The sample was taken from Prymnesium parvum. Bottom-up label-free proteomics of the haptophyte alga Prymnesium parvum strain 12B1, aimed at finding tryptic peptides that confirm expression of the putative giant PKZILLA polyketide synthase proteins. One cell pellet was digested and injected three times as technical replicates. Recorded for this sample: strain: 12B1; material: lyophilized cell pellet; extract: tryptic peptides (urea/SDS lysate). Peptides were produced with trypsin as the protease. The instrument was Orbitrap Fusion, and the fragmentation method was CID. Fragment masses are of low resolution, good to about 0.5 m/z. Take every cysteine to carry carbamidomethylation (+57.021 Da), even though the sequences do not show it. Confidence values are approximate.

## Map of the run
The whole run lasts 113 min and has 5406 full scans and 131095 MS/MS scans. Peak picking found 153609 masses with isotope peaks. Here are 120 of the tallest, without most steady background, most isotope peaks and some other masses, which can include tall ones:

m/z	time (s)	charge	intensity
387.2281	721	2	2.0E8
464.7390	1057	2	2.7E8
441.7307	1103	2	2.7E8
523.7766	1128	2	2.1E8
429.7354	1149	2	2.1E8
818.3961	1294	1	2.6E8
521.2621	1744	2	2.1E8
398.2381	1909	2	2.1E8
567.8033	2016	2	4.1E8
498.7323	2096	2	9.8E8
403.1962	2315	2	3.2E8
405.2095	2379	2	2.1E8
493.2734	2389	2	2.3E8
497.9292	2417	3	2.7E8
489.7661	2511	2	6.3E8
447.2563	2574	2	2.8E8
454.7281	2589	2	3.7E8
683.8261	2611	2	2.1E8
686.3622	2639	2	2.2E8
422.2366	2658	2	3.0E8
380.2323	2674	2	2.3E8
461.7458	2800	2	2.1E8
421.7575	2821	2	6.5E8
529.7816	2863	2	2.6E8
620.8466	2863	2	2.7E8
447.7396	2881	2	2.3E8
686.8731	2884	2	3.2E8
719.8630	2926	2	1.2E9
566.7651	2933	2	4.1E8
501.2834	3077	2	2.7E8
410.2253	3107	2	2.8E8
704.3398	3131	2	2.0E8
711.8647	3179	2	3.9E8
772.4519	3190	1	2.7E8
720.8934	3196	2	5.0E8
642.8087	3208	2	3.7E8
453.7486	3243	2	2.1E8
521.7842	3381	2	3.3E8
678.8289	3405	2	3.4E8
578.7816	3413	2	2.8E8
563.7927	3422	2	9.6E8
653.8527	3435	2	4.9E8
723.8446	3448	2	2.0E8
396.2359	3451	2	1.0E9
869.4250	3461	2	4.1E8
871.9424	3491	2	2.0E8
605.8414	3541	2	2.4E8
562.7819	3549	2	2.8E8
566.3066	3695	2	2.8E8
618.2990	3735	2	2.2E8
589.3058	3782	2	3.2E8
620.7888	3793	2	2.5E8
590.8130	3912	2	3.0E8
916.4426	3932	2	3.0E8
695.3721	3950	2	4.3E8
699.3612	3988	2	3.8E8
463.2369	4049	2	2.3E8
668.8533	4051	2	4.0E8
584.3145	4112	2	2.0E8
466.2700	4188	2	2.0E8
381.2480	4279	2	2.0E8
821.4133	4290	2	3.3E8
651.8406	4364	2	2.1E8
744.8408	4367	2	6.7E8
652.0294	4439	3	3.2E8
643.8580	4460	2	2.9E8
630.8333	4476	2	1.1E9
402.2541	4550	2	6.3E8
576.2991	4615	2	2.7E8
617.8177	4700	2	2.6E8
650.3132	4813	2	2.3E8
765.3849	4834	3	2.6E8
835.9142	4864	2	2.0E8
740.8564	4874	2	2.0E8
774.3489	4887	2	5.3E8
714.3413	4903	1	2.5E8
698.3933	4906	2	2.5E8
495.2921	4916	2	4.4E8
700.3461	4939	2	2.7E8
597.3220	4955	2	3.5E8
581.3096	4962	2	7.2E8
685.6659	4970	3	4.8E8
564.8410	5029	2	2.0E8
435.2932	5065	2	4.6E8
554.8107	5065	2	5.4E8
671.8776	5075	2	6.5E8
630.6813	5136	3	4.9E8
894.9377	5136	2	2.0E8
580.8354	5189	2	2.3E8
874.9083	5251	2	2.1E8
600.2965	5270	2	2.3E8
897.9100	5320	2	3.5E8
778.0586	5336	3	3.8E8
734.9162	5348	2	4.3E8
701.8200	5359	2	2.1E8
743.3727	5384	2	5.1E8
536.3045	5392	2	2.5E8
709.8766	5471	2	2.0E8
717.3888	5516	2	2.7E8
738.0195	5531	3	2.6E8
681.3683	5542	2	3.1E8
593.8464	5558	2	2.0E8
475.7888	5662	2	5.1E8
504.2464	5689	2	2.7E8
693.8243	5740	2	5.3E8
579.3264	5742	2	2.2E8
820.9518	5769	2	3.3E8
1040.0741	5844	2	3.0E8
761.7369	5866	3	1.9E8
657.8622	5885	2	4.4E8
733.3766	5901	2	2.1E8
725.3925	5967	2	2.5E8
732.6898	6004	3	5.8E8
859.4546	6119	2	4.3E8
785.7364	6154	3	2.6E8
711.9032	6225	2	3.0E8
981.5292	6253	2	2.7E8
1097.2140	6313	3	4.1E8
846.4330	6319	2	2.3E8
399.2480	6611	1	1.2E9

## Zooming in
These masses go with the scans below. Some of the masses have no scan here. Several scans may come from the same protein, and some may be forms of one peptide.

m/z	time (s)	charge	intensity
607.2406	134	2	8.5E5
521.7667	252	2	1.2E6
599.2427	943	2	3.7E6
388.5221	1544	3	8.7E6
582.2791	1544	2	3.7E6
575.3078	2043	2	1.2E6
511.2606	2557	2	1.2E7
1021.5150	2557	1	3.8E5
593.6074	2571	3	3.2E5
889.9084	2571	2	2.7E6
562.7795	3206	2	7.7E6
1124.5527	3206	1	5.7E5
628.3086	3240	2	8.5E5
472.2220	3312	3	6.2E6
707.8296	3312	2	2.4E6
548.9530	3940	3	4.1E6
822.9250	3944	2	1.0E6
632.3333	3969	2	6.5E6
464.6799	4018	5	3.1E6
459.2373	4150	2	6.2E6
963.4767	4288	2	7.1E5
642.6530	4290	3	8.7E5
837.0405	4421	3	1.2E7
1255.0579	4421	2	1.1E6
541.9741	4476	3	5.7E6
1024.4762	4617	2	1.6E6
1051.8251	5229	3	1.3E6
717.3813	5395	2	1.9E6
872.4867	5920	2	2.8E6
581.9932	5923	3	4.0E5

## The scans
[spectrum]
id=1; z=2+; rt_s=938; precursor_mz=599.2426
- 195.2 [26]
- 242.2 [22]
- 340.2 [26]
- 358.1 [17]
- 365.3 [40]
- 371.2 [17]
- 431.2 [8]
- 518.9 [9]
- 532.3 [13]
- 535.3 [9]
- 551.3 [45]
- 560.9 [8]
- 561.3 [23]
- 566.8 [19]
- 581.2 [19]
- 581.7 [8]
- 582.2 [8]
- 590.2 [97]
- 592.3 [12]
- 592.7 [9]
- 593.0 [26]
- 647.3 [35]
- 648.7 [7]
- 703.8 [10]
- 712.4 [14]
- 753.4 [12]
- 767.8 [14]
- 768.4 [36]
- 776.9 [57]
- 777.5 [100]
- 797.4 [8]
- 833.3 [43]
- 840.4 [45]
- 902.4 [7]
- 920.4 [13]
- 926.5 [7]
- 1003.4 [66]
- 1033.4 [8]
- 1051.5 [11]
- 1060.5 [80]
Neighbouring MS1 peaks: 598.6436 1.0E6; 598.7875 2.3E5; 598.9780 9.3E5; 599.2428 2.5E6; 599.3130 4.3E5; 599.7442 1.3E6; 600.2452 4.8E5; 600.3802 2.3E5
Peak annotations: y3 +SMK = 365.3 | y5 +AD = 551.3 | y7 +SD = 753.4 | y8 +S = 840.4 | y9 +Y = 1003.4 | y10 +G = 1060.5 | b2 +HG = 195.2 | b3 +Y = 358.1 | b5 +SS = 532.3 | b6 +D = 647.3 | b8 +AD = 833.3 | b9 +S = 920.4 | b10 +M = 1051.5 | b3-H2O = 340.2 | b9-H2O = 902.4 | b10-H2O = 1033.4 | precursor-H2O++ = 590.2
ID: HGYSSDADSMK [99%]

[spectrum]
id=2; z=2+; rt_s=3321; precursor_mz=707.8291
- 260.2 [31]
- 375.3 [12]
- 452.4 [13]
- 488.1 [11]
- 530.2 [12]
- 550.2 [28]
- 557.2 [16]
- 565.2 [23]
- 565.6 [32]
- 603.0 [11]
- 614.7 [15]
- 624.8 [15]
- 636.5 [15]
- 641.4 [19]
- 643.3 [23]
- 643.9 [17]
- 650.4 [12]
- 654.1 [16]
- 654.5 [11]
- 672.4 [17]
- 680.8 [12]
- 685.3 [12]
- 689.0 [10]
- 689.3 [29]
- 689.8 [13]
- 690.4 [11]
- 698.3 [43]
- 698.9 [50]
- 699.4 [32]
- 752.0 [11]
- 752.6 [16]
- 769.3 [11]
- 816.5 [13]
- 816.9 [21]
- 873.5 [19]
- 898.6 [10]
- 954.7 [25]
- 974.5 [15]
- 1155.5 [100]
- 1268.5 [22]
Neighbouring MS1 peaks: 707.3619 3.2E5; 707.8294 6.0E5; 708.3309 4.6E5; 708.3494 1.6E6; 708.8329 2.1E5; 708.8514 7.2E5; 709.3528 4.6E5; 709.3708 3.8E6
Peak annotations: y2 +IK = 260.2 | y3 +D = 375.3 | y4 +I = 488.1 | y8 = 898.6 | y10++ +TN = 557.2 | y11++ +D = 614.7 | b5 = 654.1 | b6 +D = 769.3 | b10 = 1155.5 | b11 +I = 1268.5 | precursor-H2O++ = 698.9
ID: WDTNHDGTIDIK [99%]

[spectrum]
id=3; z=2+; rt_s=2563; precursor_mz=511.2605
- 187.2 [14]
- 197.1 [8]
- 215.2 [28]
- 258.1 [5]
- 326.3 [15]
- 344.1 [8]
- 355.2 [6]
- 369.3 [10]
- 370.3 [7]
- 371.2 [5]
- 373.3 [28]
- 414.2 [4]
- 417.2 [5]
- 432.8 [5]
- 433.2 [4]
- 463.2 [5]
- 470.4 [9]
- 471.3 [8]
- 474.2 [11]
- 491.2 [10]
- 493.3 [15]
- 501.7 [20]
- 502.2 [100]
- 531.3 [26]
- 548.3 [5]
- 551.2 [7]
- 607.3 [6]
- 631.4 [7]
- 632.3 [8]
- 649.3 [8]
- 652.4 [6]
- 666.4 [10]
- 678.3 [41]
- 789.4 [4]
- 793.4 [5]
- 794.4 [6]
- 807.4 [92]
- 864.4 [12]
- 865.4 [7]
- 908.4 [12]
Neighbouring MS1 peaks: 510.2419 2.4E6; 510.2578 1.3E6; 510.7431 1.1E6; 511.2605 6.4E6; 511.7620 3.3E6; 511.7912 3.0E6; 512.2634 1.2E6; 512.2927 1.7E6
Peak annotations: y3 +PEK = 373.3 | y4 +T = 474.2 | y5 +G = 531.3 | y6 +F = 678.3 | y7 +E = 807.4 | y8 +T = 908.4 | b2 +LT = 215.2 | b3 +E = 344.1 | b4 +F = 491.2 | b5 +G = 548.3 | b6 +T = 649.3 | y2-H2O = 258.1 | y3-H2O = 355.2 | y7-H2O = 789.4 | b2-H2O = 197.1 | b3-H2O = 326.3 | b6-H2O = 631.4 | b6-NH3 = 632.3 | a2 = 187.2 | a4 = 463.2 | precursor-H2O++ = 502.2
ID: LTEFGTPEK [99%]

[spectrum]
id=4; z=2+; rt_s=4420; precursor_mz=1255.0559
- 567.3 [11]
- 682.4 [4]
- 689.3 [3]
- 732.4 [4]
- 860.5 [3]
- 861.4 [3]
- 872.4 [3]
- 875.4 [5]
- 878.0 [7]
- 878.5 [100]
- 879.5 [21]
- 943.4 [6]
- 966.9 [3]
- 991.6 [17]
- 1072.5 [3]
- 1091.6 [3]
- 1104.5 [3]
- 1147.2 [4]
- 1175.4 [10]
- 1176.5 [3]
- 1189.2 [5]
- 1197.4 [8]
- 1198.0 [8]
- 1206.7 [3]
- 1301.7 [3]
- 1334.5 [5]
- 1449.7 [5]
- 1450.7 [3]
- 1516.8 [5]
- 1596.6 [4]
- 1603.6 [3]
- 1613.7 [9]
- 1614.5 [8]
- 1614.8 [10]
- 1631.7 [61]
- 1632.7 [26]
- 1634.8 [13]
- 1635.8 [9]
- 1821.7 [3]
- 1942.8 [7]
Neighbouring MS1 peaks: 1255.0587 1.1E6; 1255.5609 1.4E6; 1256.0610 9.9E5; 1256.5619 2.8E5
Peak annotations: y4 = 567.3 | y5 +D = 682.4 | y7 +PV = 878.5 | y8 +I = 991.6 | y9 +L = 1104.5 | y12 +DET = 1449.7 | y14 +GK = 1634.8 | y20++ = 1147.2 | y21++ +T = 1198.0 | b6 = 689.3 | b11 = 1175.4 | b15 = 1631.7 | b18 +PVD = 1942.8 | y7-H2O = 860.5 | b15-H2O = 1613.7 | a15 = 1603.6 | y7 iso1 = 879.5 | b11 iso1 = 1176.5 | y12 iso1 = 1450.7 | b15-H2O iso1 = 1614.5 | b15 iso1 = 1632.7 | y14 iso1 = 1635.8
ID: DTNNDEADGKDETLIPVDYQEK [99%]

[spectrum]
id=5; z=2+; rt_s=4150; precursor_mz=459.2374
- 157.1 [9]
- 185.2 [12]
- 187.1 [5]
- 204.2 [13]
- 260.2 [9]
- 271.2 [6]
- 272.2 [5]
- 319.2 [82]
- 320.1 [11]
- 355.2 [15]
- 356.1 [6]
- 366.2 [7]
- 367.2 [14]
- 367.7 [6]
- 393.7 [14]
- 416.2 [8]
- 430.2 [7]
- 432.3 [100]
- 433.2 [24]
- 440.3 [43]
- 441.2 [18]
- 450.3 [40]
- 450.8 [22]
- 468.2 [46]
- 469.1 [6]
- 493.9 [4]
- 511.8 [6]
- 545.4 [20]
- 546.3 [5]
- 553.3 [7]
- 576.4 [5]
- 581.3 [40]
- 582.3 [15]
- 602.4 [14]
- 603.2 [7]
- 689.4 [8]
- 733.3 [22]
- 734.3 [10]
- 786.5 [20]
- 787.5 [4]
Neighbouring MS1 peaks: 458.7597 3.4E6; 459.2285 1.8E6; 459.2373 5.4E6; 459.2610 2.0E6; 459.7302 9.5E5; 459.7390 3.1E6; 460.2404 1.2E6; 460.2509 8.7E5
Peak annotations: y2 +GK = 204.2 | y3 +D = 319.2 | y4 +I = 432.3 | y5 +I = 545.4 | y6++ +W = 366.2 | b3-H2O = 355.2 | b4-H2O = 468.2 | b5-H2O = 581.3 | precursor-H2O++ = 450.3 | y4 iso1 = 433.2 | b4-H2O iso1 = 469.1 | y5 iso1 = 546.3 | b5-H2O iso1 = 582.3
ID: EGWIIDGK [99%]

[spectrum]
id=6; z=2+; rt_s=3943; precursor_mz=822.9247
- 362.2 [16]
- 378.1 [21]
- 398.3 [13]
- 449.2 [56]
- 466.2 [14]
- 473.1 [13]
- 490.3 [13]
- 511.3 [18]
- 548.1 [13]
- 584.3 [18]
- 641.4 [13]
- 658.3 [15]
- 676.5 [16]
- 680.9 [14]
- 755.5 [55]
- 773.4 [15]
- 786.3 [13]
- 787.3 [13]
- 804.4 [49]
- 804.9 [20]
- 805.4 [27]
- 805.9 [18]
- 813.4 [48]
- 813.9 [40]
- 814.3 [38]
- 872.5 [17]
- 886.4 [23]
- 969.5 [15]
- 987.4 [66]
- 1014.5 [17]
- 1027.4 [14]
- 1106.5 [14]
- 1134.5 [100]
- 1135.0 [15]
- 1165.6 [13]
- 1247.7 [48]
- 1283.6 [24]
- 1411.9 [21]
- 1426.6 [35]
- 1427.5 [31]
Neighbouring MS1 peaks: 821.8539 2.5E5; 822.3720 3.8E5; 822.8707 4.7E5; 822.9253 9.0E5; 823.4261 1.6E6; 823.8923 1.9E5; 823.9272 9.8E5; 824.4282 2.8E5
Peak annotations: y4 = 362.2 | y5 +Q = 490.3 | y7 +HQ = 755.5 | y7++ = 378.1 | y8 +M = 886.4 | y9 +T = 987.4 | y10 +F = 1134.5 | y11 +L = 1247.7 | y12++ +L = 680.9 | y14++ +GQ = 773.4 | b4 = 398.3 | b5 +L = 511.3 | b6 +F = 658.3 | b9 +TMH = 1027.4 | b11 +QQ = 1283.6 | b13 +GA = 1411.9 | y5-NH3 = 473.1 | y9-H2O = 969.5 | b6-NH3 = 641.4 | b8-H2O = 872.5 | precursor-H2O++ = 813.9
ID: VGQLLFTMHQQGASK [99%]

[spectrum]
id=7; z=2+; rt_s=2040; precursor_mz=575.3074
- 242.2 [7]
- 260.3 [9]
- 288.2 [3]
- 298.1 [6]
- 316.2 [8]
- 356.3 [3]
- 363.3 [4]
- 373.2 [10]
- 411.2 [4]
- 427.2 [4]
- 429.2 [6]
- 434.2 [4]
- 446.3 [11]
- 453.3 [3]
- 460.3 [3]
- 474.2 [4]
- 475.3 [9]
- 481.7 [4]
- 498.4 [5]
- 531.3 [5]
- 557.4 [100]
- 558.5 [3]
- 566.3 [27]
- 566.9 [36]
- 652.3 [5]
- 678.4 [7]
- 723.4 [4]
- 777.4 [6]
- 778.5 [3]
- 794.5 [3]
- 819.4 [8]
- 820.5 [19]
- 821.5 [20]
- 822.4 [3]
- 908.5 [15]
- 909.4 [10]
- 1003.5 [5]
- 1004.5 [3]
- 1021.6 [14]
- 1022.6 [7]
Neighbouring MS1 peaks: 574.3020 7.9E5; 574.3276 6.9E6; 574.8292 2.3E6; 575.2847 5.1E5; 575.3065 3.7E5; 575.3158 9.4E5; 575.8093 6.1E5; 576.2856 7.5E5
Against scan 3, the neutral mass is about 128.09 Da heavier. Shared peaks include scan 3's y3, y4, y5, y6 and y8. Shifted by that mass: that scan's b6 to 777.4 (b7 here).
Peak annotations: y3 +PEK = 373.2 | y4 +T = 474.2 | y5 +G = 531.3 | y6 +F = 678.4 | y8 +TE = 908.5 | y9 +L = 1021.6 | b2 +KL = 242.2 | b7 = 777.4 | y3-NH3 = 356.3 | precursor-H2O++ = 566.3 | b7 iso1 = 778.5 | y8 iso1 = 909.4 | y9 iso1 = 1022.6
ID: KLTEFGTPEK [99%]

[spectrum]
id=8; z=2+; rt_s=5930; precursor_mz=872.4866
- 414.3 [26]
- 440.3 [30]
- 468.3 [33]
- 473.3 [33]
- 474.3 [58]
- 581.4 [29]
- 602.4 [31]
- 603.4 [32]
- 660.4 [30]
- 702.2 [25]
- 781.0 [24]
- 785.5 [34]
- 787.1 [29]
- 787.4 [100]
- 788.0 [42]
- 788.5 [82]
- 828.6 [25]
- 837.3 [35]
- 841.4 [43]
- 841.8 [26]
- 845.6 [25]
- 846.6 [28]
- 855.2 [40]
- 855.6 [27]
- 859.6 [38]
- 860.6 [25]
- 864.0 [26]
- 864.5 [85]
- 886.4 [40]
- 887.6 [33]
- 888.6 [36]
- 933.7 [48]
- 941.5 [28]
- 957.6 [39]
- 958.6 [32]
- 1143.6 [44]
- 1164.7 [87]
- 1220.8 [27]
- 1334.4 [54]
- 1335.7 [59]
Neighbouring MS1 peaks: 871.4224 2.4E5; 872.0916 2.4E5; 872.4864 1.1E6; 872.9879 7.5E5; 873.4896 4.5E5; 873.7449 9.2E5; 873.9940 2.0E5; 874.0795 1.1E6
Peak annotations: y4 = 474.3 | y5 +Q = 602.4 | y7 +GQ = 787.4 | y8 +V = 886.4 | y15++ = 837.3 | b5 = 468.3 | b6 +I = 581.4 | b9 +NYV = 957.6 | a5 = 440.3
ID: ALLIGINYVGQQGELR [90%]

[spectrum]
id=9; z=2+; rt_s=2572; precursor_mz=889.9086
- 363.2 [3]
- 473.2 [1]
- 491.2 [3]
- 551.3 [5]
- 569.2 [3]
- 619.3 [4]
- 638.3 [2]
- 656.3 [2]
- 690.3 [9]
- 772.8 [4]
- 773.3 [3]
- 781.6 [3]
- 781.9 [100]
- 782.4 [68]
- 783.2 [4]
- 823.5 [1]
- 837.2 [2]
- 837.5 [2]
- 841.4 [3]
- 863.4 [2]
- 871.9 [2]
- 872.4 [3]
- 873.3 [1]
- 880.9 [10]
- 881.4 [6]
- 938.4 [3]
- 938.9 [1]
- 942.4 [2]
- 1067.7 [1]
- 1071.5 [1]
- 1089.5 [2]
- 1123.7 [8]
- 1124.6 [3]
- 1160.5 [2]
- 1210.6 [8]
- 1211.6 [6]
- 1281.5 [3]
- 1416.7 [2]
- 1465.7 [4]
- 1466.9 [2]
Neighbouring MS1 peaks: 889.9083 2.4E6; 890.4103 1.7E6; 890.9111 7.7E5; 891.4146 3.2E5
Peak annotations: y3 +SEK = 363.2 | y4 +Q = 491.2 | y5 +Q = 619.3 | y6 +A = 690.3 | y7 +F = 837.5 | y8 +T = 938.4 | y10 +GQ = 1123.7 | y11 +S = 1210.6 | y12 +A = 1281.5 | y14 +PS = 1465.7 | y15++ +P = 781.9 | b6 = 569.2 | b7 +S = 656.3 | b9 +GQ = 841.4 | b10 +T = 942.4 | b11 +F = 1089.5 | b12 +A = 1160.5 | b14 +QQ = 1416.7 | y4-H2O = 473.2 | y15-H2O++ = 772.8 | b6-H2O = 551.3 | b7-H2O = 638.3 | b11-H2O = 1071.5 | precursor-H2O++ = 880.9 | y10 iso1 = 1124.6 | y11 iso1 = 1211.6 | y14 iso1 = 1466.9
ID: DTPPSASGQTFAQQSEK [99%]

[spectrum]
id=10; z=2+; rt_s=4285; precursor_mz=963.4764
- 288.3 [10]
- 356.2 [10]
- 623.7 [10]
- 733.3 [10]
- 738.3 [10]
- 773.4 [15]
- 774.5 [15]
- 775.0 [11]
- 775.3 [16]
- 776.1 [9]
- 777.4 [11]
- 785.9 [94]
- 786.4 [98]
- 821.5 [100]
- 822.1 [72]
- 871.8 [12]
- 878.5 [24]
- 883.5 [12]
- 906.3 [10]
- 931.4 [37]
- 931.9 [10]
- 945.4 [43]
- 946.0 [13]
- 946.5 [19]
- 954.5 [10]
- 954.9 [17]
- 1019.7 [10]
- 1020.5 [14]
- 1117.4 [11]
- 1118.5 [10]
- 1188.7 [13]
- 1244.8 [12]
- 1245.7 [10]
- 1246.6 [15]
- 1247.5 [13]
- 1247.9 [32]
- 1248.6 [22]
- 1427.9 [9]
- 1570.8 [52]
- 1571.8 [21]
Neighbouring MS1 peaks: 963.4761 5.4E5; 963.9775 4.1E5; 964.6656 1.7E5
Peak annotations: y2 +LR = 288.3 | y7 = 773.4 | y11 = 1117.4 | y12 +A = 1188.7 | y16 = 1570.8 | y16++ = 785.9 | y17++ +A = 821.5 | y19++ +GG = 878.5 | b5 = 356.2 | b9 = 738.3 | precursor-H2O++ = 954.5 | y11 iso1 = 1118.5 | y16 iso1 = 1571.8
ID: GLGGAPPSTAASGEGEVAELR [90%]

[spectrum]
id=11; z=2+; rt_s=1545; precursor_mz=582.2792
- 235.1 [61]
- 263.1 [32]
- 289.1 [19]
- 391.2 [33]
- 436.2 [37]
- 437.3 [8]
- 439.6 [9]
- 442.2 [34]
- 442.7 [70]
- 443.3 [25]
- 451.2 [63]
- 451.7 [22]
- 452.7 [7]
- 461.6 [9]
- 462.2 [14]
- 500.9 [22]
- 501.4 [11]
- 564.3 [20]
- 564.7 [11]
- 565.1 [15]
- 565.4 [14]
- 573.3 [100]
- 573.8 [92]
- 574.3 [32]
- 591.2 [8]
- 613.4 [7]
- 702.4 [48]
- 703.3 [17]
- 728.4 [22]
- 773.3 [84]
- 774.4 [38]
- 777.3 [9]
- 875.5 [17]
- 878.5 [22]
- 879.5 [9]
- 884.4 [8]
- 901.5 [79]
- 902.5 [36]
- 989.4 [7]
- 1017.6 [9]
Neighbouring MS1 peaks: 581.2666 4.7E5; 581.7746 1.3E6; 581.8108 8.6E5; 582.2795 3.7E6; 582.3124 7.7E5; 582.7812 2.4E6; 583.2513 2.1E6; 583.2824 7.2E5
Peak annotations: y2 +NR = 289.1 | y3 +F = 436.2 | y5 +EH = 702.4 | y6 +A = 773.3 | y7 +Q = 901.5 | y7++ = 451.2 | y8++ +V = 500.9 | b2 +YV = 263.1 | b3 +Q = 391.2 | b4 +A = 462.2 | b5 +E = 591.2 | b6 +H = 728.4 | b7 +F = 875.5 | b8 +N = 989.4 | y7-NH3 = 884.4 | a2 = 235.1 | y3 iso1 = 437.3 | y5 iso1 = 703.3 | y6 iso1 = 774.4 | y7 iso1 = 902.5
ID: YVQAEHFNR [99%]

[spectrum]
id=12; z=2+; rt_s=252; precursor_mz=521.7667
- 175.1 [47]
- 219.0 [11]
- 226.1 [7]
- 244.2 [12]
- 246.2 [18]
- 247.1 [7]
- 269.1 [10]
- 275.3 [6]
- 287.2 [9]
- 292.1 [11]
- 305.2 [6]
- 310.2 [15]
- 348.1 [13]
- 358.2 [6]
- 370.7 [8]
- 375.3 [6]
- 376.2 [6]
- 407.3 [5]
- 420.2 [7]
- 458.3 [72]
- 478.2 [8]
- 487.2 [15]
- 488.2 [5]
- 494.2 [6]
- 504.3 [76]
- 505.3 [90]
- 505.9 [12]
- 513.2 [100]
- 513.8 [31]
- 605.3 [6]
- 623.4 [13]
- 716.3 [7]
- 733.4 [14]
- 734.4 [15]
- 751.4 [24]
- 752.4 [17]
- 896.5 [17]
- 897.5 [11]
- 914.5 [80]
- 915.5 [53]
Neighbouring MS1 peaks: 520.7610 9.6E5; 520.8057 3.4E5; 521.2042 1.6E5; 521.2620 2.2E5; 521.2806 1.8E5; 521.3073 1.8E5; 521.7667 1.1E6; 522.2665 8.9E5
Peak annotations: y2 +YK = 310.2 | y5 +NAQ = 623.4 | y6 +Q = 751.4 | y6++ = 376.2 | y7 +Y = 914.5 | b2 +KY = 292.1 | b5 +QNA = 605.3 | b6 +Q = 733.4 | b7 +Y = 896.5 | y6-NH3 = 734.4 | b2-NH3 = 275.3 | b6-NH3 = 716.3 | precursor-H2O++ = 513.2 | y7 iso1 = 915.5
ID: KYQNAQYK [99%]

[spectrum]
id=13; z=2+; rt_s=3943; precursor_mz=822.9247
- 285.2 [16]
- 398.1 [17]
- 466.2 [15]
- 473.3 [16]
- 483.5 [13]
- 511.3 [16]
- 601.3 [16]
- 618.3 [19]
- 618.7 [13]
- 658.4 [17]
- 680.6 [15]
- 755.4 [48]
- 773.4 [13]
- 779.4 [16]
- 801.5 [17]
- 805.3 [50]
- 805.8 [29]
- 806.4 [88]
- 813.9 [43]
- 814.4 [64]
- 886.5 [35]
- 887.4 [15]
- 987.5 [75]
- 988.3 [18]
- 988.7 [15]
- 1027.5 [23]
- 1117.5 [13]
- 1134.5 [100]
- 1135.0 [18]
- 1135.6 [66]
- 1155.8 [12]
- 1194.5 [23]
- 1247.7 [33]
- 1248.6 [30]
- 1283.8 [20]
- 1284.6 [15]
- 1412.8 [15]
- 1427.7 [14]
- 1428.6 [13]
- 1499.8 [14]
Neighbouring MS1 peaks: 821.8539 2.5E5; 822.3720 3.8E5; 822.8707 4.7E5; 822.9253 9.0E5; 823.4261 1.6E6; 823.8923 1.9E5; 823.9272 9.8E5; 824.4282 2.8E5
Same precursor as scan 6 and at about the same time. The peaks in common include that scan's b9, b11, y7, y8, y9, y10, y11 and y14++.
Peak annotations: y6 = 618.3 | y7 +H = 755.4 | y8 +M = 886.5 | y9 +T = 987.5 | y10 +F = 1134.5 | y11 +L = 1247.7 | y14++ +GQL = 773.4 | b3 +VGQ = 285.2 | b4 +L = 398.1 | b5 +L = 511.3 | b6 +F = 658.4 | b9 +TMH = 1027.5 | b11 +QQ = 1283.8 | y5-NH3 = 473.3 | y6-NH3 = 601.3 | y10-NH3 = 1117.5 | precursor-H2O++ = 813.9 | y8 iso1 = 887.4 | y9 iso1 = 988.3 | y11 iso1 = 1248.6
ID: VGQLLFTMHQQGASK [99%]

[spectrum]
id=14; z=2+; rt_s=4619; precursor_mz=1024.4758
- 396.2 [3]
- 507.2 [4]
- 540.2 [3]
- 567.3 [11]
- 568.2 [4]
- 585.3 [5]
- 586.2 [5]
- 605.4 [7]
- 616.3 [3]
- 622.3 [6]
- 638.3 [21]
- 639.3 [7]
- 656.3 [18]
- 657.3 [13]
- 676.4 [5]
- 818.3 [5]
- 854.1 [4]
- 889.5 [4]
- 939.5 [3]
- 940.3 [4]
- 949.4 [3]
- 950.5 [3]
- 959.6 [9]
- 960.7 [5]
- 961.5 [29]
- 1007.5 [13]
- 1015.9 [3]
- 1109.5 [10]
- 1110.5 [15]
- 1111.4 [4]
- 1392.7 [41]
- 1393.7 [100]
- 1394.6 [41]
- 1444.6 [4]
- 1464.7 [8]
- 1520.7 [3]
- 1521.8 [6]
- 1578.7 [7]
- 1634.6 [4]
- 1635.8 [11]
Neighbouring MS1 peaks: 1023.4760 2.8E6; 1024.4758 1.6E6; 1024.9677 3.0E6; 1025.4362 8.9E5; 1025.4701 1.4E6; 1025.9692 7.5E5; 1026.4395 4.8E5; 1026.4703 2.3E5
Peak annotations: y6 = 605.4 | y7 +A = 676.4 | y9 +CL = 949.4 | y10 +C = 1109.5 | y13 +PSV = 1392.7 | y15 +GA = 1520.7 | b8 = 585.3 | b9 +A = 656.3 | b12 +PSV = 939.5 | b5-H2O = 396.2 | b8-H2O = 567.3 | b9-H2O = 638.3 | b8-H2O iso1 = 568.2 | b9-H2O iso1 = 639.3
ID: EAAAAGGGAPSVCCLACAGGIK [90%]

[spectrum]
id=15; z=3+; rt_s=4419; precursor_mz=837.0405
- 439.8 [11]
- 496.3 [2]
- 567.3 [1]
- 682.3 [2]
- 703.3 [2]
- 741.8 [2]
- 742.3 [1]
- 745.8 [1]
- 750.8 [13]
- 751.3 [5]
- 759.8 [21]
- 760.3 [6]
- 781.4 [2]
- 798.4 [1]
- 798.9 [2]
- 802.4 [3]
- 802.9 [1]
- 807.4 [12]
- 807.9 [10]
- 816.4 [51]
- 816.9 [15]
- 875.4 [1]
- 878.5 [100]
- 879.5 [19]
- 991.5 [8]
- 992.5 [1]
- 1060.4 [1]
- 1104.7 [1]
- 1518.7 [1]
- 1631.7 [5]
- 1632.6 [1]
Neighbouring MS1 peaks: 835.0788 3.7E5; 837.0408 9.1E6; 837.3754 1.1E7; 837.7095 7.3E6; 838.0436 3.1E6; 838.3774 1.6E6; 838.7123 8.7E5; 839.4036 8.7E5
Same neutral mass as scan 4, in a different charge state and at about the same time. Recurring here: scan 4's b15, y4, y5, y7, y8 and y9.
Peak annotations: y4 = 567.3 | y5 +D = 682.3 | y6 +V = 781.4 | y7 +P = 878.5 | y7++ = 439.8 | y8 +I = 991.5 | y8++ = 496.3 | y9 +L = 1104.7 | y21+++ = 798.9 | b7 = 760.3 | b10 +DGK = 1060.4 | b14++ = 759.8 | b15 +I = 1631.7 | b15++ = 816.4 | b14-H2O++ = 750.8 | b15-H2O++ = 807.4 | y7 iso1 = 879.5 | y8 iso1 = 992.5 | b15 iso1 = 1632.6
ID: DTNNDEADGKDETLIPVDYQEK [90%]

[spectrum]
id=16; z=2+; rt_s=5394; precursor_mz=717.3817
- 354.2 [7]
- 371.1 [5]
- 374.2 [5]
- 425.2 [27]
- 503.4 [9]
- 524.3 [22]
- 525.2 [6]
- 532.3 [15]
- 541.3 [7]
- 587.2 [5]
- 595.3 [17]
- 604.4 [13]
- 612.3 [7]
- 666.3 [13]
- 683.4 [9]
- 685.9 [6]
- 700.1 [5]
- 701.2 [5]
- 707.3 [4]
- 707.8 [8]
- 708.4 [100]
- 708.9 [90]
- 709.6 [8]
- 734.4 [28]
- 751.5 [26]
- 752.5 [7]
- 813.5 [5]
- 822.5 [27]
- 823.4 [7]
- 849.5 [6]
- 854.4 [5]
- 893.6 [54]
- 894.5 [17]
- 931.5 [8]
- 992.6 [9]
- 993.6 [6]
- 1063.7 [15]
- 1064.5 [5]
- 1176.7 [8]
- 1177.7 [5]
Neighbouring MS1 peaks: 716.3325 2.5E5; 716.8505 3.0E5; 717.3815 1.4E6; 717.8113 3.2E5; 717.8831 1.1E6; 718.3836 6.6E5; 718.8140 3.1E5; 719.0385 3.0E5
Peak annotations: y3 +LNK = 374.2 | y4 +E = 503.4 | y5 +T = 604.4 | y6 +F = 751.5 | y7 +A = 822.5 | y8 +A = 893.6 | y9 +V = 992.6 | y10 +A = 1063.7 | y10++ = 532.3 | y11 +I = 1176.7 | b3 +QEI = 371.1 | b5 +AV = 541.3 | b6 +A = 612.3 | b7 +A = 683.4 | b9 +FT = 931.5 | y6-NH3 = 734.4 | b3-NH3 = 354.2 | b4-NH3 = 425.2 | b5-NH3 = 524.3 | b6-NH3 = 595.3 | b7-NH3 = 666.3 | b8-NH3 = 813.5 | precursor-H2O++ = 708.4 | b5-NH3 iso1 = 525.2 | y6 iso1 = 752.5 | y7 iso1 = 823.4 | y8 iso1 = 894.5 | y9 iso1 = 993.6 | y10 iso1 = 1064.5 | y11 iso1 = 1177.7
ID: QEIAVAAFTELNK [99%]

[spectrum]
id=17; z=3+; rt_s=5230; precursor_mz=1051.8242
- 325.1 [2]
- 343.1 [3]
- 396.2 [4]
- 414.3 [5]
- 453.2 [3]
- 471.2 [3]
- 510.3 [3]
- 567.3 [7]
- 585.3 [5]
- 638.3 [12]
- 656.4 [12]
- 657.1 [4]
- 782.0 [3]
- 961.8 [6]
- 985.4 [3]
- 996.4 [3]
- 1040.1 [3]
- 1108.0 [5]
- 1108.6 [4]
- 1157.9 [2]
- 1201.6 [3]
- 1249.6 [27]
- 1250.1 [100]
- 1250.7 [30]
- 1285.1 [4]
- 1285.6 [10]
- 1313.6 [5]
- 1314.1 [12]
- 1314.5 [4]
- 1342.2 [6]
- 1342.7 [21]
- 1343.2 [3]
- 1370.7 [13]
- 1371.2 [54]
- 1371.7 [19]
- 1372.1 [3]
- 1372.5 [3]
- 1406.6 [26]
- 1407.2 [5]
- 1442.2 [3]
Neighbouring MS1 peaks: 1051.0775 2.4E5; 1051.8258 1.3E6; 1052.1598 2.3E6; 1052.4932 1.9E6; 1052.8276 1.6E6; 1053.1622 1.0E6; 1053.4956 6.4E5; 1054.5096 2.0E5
Peak annotations: y20++ = 1108.0 | y21++ +V = 1157.9 | y23++ +PS = 1250.1 | y24++ +A = 1285.1 | y25++ +G = 1314.1 | y26++ +G = 1342.2 | y27++ +G = 1370.7 | y28++ +A = 1406.6 | y29+++ +A = 961.8 | y30+++ +A = 985.4 | b4 = 343.1 | b5 +A = 414.3 | b6 +G = 471.2 | b8 +GG = 585.3 | b9 +A = 656.4 | b5-H2O = 396.2 | b6-H2O = 453.2 | b7-H2O = 510.3 | b8-H2O = 567.3 | b9-H2O = 638.3
ID: EAAAAGGGAPSVCCLACAGGIKDNTVSFTNVK [90%]

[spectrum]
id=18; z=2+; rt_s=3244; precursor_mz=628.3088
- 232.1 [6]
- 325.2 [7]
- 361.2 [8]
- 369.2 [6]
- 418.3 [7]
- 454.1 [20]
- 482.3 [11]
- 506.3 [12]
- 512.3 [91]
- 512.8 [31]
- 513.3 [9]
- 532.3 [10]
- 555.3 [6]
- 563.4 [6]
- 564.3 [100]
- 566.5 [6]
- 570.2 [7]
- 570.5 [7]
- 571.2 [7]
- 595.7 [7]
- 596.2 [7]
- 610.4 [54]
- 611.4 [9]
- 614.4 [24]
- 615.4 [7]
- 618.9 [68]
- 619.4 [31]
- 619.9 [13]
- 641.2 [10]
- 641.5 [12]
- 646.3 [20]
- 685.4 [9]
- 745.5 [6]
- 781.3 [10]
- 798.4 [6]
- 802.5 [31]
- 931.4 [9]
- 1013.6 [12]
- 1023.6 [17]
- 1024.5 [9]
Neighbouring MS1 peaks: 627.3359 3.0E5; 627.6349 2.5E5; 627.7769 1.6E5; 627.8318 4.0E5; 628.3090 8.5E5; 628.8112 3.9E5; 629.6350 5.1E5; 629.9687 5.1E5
Peak annotations: y2 +WR = 361.2 | y4 +GN = 532.3 | y5 +N = 646.3 | y6 +V = 745.5 | y7 +G = 802.5 | y8 +E = 931.4 | y10++ +PV = 564.3 | b4 = 325.2 | b5 +E = 454.1 | b7 +GV = 610.4 | b9 +NG = 781.3 | y9-NH3 = 1013.6 | y10-H2O++ = 555.3 | precursor-H2O++ = 618.9 | b7 iso1 = 611.4
ID: GAPVEGVNGNWR [99%]

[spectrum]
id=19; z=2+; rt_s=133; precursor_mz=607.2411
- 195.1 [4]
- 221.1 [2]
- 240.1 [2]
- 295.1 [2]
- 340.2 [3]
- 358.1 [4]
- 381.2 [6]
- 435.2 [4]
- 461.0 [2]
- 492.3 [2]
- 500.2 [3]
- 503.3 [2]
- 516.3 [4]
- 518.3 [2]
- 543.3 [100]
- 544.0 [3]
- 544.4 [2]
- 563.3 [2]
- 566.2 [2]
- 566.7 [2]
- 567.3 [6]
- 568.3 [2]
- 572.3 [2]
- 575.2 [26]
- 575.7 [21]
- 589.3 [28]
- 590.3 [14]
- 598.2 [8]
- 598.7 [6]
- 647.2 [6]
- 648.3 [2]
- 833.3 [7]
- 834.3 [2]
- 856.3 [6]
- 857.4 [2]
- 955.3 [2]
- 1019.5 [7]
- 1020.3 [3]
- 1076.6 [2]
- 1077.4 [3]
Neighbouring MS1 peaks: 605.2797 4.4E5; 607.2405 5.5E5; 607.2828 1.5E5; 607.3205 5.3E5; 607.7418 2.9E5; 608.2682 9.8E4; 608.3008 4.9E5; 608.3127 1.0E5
Compared with scan 1, the neutral mass is about 16.00 Da heavier. Recurring here: scan 1's b2, b3, b6 and b8. Moved by the same mass: scan 1's y3 to 381.2, y5 to 567.3, y8 to 856.3, y9 to 1019.5.
Peak annotations: y3 +SM[Oxidation]K = 381.2 | y5 +AD = 567.3 | y8 +SSD = 856.3 | y9 +Y = 1019.5 | b2 +HG = 195.1 | b3 +Y = 358.1 | b6 +SSD = 647.2 | b8 +AD = 833.3 | b3-H2O = 340.2 | precursor-H2O++ = 598.2 | y5 iso1 = 568.3 | b6 iso1 = 648.3 | b8 iso1 = 834.3 | y8 iso1 = 857.4 | y9 iso1 = 1020.3
ID: HGYSSDADSM[Oxidation]K [99%]

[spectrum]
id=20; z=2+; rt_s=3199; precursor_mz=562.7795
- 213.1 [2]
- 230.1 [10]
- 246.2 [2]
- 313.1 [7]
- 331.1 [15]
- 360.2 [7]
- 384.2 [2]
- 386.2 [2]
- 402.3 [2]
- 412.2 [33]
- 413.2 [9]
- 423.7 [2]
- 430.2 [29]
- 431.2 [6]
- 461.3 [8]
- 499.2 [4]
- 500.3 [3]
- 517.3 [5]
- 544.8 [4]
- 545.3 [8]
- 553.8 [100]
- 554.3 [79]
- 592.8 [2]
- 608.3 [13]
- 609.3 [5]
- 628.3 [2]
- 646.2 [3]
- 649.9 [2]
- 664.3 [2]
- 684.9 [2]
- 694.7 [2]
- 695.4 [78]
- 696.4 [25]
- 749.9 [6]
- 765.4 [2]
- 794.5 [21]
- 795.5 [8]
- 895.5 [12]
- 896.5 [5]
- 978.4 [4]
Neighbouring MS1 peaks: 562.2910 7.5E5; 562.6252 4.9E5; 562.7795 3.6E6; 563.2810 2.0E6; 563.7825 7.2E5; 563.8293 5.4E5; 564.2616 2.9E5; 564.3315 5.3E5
Peak annotations: y2 +VK = 246.2 | y3 +N = 360.2 | y4 +T = 461.3 | y5 +F = 608.3 | y6 +S = 695.4 | y7 +V = 794.5 | y8 +T = 895.5 | b2 +DN = 230.1 | b3 +T = 331.1 | b4 +V = 430.2 | b5 +S = 517.3 | b6 +F = 664.3 | b7 +T = 765.4 | b9 +NV = 978.4 | b2-NH3 = 213.1 | b3-H2O = 313.1 | b4-H2O = 412.2 | b5-H2O = 499.2 | b6-H2O = 646.2 | a4 = 402.3 | precursor-H2O++ = 553.8 | b4 iso1 = 431.2 | y5 iso1 = 609.3 | y6 iso1 = 696.4 | y7 iso1 = 795.5 | y8 iso1 = 896.5
ID: DNTVSFTNVK [99%]

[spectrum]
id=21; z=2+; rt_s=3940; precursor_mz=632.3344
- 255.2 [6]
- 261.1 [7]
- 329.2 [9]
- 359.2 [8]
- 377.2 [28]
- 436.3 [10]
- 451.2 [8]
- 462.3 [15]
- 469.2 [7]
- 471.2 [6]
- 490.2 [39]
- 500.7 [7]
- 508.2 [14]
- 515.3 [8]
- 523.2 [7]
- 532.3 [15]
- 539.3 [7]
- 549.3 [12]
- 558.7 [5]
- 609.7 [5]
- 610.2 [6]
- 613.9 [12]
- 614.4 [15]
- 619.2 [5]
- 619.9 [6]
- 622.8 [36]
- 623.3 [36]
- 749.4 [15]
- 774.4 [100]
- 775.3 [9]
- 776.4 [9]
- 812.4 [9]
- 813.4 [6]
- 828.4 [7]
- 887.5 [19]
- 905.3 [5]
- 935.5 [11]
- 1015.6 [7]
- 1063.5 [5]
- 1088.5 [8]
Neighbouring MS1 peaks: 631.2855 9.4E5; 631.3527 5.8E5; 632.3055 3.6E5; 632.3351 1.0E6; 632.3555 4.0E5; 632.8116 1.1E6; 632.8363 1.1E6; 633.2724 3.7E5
Peak annotations: y4 = 436.3 | y5 +L = 549.3 | y7 +PQ = 774.4 | y8 +L = 887.5 | y9 +Q = 1015.6 | y9++ = 508.2 | b3 +FTQ = 377.2 | b4 +L = 490.2 | b7 +PQL = 828.4 | y5-NH3 = 532.3 | b3-H2O = 359.2 | a4 = 462.3 | precursor-H2O++ = 623.3 | y7 iso1 = 775.3
ID: FTQLPQLSSSR [99%]

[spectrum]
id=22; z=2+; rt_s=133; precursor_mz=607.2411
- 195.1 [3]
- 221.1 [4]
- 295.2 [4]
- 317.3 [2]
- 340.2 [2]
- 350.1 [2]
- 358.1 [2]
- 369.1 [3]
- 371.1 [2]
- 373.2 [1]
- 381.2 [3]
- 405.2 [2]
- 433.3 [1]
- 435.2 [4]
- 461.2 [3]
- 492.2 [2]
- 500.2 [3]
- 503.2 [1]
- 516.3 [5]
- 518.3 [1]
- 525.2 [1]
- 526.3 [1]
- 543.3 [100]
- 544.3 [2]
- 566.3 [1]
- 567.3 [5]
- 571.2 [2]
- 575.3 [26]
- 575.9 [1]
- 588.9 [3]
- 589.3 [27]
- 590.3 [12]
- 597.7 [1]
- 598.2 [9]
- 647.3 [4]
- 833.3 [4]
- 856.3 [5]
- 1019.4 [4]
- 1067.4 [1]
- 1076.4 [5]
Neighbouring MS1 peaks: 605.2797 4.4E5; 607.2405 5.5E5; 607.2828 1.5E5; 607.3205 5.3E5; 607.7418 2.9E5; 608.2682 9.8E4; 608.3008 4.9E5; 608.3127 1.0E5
The same precursor as scan 19 and at about the same time. Recurring here: that scan's b2, b3, b6, b8, y3, y5, y8 and y9.
Peak annotations: y3 +SM[Oxidation]K = 381.2 | y5 +AD = 567.3 | y8 +SSD = 856.3 | y9 +Y = 1019.4 | y10 +G = 1076.4 | b2 +HG = 195.1 | b3 +Y = 358.1 | b6 +SSD = 647.3 | b8 +AD = 833.3 | b10 +SM[Oxidation] = 1067.4 | b3-H2O = 340.2 | precursor-H2O++ = 598.2
ID: HGYSSDADSM[Oxidation]K [90%]

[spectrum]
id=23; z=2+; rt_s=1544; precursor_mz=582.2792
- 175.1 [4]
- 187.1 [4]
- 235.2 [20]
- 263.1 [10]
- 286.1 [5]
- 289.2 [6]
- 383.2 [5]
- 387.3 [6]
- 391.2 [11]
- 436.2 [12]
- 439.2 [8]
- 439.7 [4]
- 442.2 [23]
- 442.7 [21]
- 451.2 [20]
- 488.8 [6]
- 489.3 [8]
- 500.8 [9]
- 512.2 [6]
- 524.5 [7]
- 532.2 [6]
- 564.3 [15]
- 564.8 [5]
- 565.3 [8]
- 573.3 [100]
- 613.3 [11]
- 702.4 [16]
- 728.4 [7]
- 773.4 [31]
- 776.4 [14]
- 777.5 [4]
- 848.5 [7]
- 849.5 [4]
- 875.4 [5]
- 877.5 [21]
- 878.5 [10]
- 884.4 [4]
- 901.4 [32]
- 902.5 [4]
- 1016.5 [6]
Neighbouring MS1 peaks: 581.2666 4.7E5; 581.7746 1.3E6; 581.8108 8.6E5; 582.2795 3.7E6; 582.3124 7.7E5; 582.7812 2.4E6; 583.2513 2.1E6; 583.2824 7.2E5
The same precursor as scan 11 and at about the same time. The peaks in common include that scan's b7, y2, y3, y5, y6, y7, y7++ and y8++.
Peak annotations: y1 +R = 175.1 | y2 +N = 289.2 | y3 +F = 436.2 | y5 +EH = 702.4 | y6 +A = 773.4 | y6++ = 387.3 | y7 +Q = 901.4 | y7++ = 451.2 | y8++ +V = 500.8 | b2 +YV = 263.1 | b3 +Q = 391.2 | b6 +AEH = 728.4 | b7 +F = 875.4 | y7-NH3 = 884.4 | y7-H2O++ = 442.2 | a2 = 235.2 | y7 iso1 = 902.5
ID: YVQAEHFNR [99%]

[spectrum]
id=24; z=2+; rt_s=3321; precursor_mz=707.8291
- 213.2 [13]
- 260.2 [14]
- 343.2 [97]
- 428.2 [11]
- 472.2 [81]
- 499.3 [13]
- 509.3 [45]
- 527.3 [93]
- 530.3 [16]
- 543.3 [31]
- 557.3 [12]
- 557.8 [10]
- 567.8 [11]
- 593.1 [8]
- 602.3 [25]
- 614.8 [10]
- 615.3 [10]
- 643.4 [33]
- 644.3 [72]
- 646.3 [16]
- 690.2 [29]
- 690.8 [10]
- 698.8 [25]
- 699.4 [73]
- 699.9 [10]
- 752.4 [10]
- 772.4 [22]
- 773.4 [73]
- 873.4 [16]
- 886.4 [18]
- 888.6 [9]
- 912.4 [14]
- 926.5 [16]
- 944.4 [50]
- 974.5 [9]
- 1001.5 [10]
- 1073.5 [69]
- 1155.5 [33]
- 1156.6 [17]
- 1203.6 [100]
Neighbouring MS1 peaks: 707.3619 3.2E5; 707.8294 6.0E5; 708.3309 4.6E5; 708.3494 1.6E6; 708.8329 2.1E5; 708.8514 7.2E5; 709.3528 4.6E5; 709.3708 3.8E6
Same precursor as scan 2 and at about the same time. Recurring here: that scan's b10, y2, y10++ and y11++.
Peak annotations: y2 +IK = 260.2 | y6 = 646.3 | y10++ = 557.3 | y11++ +D = 614.8 | b10 = 1155.5 | b4-H2O = 499.3 | b6-NH3 = 752.4 | precursor-H2O++ = 698.8 | b10 iso1 = 1156.6
ID: WDTNHDGTIDIK [90%]

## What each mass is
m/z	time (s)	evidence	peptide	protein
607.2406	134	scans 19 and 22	HGYSSDADSM[Oxidation]K	Peptidase C14 caspase domain-containing protein (A0AB34IBU0)
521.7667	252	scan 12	KYQNAQYK	EF-hand domain-containing protein (A0AB34JY38)
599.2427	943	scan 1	HGYSSDADSMK	Peptidase C14 caspase domain-containing protein (A0AB34IBU0)
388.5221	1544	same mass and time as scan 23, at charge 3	YVQAEHFNR	EF-hand domain-containing protein (A0AB34JY38)
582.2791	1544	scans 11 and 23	YVQAEHFNR	EF-hand domain-containing protein (A0AB34JY38)
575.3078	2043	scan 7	KLTEFGTPEK	EF-hand domain-containing protein (A0AB34JY38)
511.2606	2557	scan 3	LTEFGTPEK	EF-hand domain-containing protein (A0AB34JY38)
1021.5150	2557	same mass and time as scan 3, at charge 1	LTEFGTPEK	EF-hand domain-containing protein (A0AB34JY38)
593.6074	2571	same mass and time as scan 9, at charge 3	DTPPSASGQTFAQQSEK	Peptidase C14 caspase domain-containing protein (A0AB34IBU0)
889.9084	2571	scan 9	DTPPSASGQTFAQQSEK	Peptidase C14 caspase domain-containing protein (A0AB34IBU0)
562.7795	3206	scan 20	DNTVSFTNVK	EF-hand domain-containing protein (A0AB34JY38)
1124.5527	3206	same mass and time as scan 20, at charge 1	DNTVSFTNVK	EF-hand domain-containing protein (A0AB34JY38)
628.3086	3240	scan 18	GAPVEGVNGNWR	RanBP2-type domain-containing protein (A0AB34K7E3)
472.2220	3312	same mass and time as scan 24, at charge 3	WDTNHDGTIDIK	EF-hand domain-containing protein (A0AB34JY38)
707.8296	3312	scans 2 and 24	WDTNHDGTIDIK	EF-hand domain-containing protein (A0AB34JY38)
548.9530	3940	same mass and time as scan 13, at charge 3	VGQLLFTMHQQGASK	Peptidase C14 caspase domain-containing protein (A0AB34IBU0)
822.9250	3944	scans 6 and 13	VGQLLFTMHQQGASK	Peptidase C14 caspase domain-containing protein (A0AB34IBU0)
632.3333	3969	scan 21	FTQLPQLSSSR	Peptidase C14 caspase domain-containing protein (A0AB34IBU0)
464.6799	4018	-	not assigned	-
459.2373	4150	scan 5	EGWIIDGK	EF-hand domain-containing protein (A0AB34JY38)
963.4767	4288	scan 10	GLGGAPPSTAASGEGEVAELR	RanBP2-type domain-containing protein (A0AB34K7E3)
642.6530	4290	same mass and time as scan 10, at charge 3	GLGGAPPSTAASGEGEVAELR	RanBP2-type domain-containing protein (A0AB34K7E3)
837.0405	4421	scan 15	DTNNDEADGKDETLIPVDYQEK	Peptidase C14 caspase domain-containing protein (A0AB34IBU0)
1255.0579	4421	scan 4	DTNNDEADGKDETLIPVDYQEK	Peptidase C14 caspase domain-containing protein (A0AB34IBU0)
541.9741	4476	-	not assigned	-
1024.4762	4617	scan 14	EAAAAGGGAPSVCCLACAGGIK	EF-hand domain-containing protein (A0AB34JY38)
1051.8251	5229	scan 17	EAAAAGGGAPSVCCLACAGGIKDNTVSFTNVK	EF-hand domain-containing protein (A0AB34JY38)
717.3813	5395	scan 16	QEIAVAAFTELNK	Peptidase C14 caspase domain-containing protein (A0AB34IBU0)
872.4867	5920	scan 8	ALLIGINYVGQQGELR	Peptidase C14 caspase domain-containing protein (A0AB34IBU0)
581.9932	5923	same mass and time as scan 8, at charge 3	ALLIGINYVGQQGELR	Peptidase C14 caspase domain-containing protein (A0AB34IBU0)

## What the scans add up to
- Scans 1, 4, 6, 8, 9, 13, 15, 16, 19, 21 and 22: 7 peptides of Peptidase C14 caspase domain-containing protein (AB1Y20_017127, A0AB34IBU0). These scans cover residues 32-48, 124-134, 154-169, 185-195, 241-262 and 335-362 of its 379 residues.
- Scans 2, 3, 5, 7, 11, 12, 14, 17, 20, 23 and 24: 9 peptides of EF-hand domain-containing protein (AB1Y20_020672, A0AB34JY38). These scans cover residues 114-121, 133-172, 268-277, 285-296 and 351-359 of its 463 residues.
- Scans 10 and 18: 2 peptides of RanBP2-type domain-containing protein (AB1Y20_010233, A0AB34K7E3). These scans cover residues 79-90 and 218-238 of its 330 residues.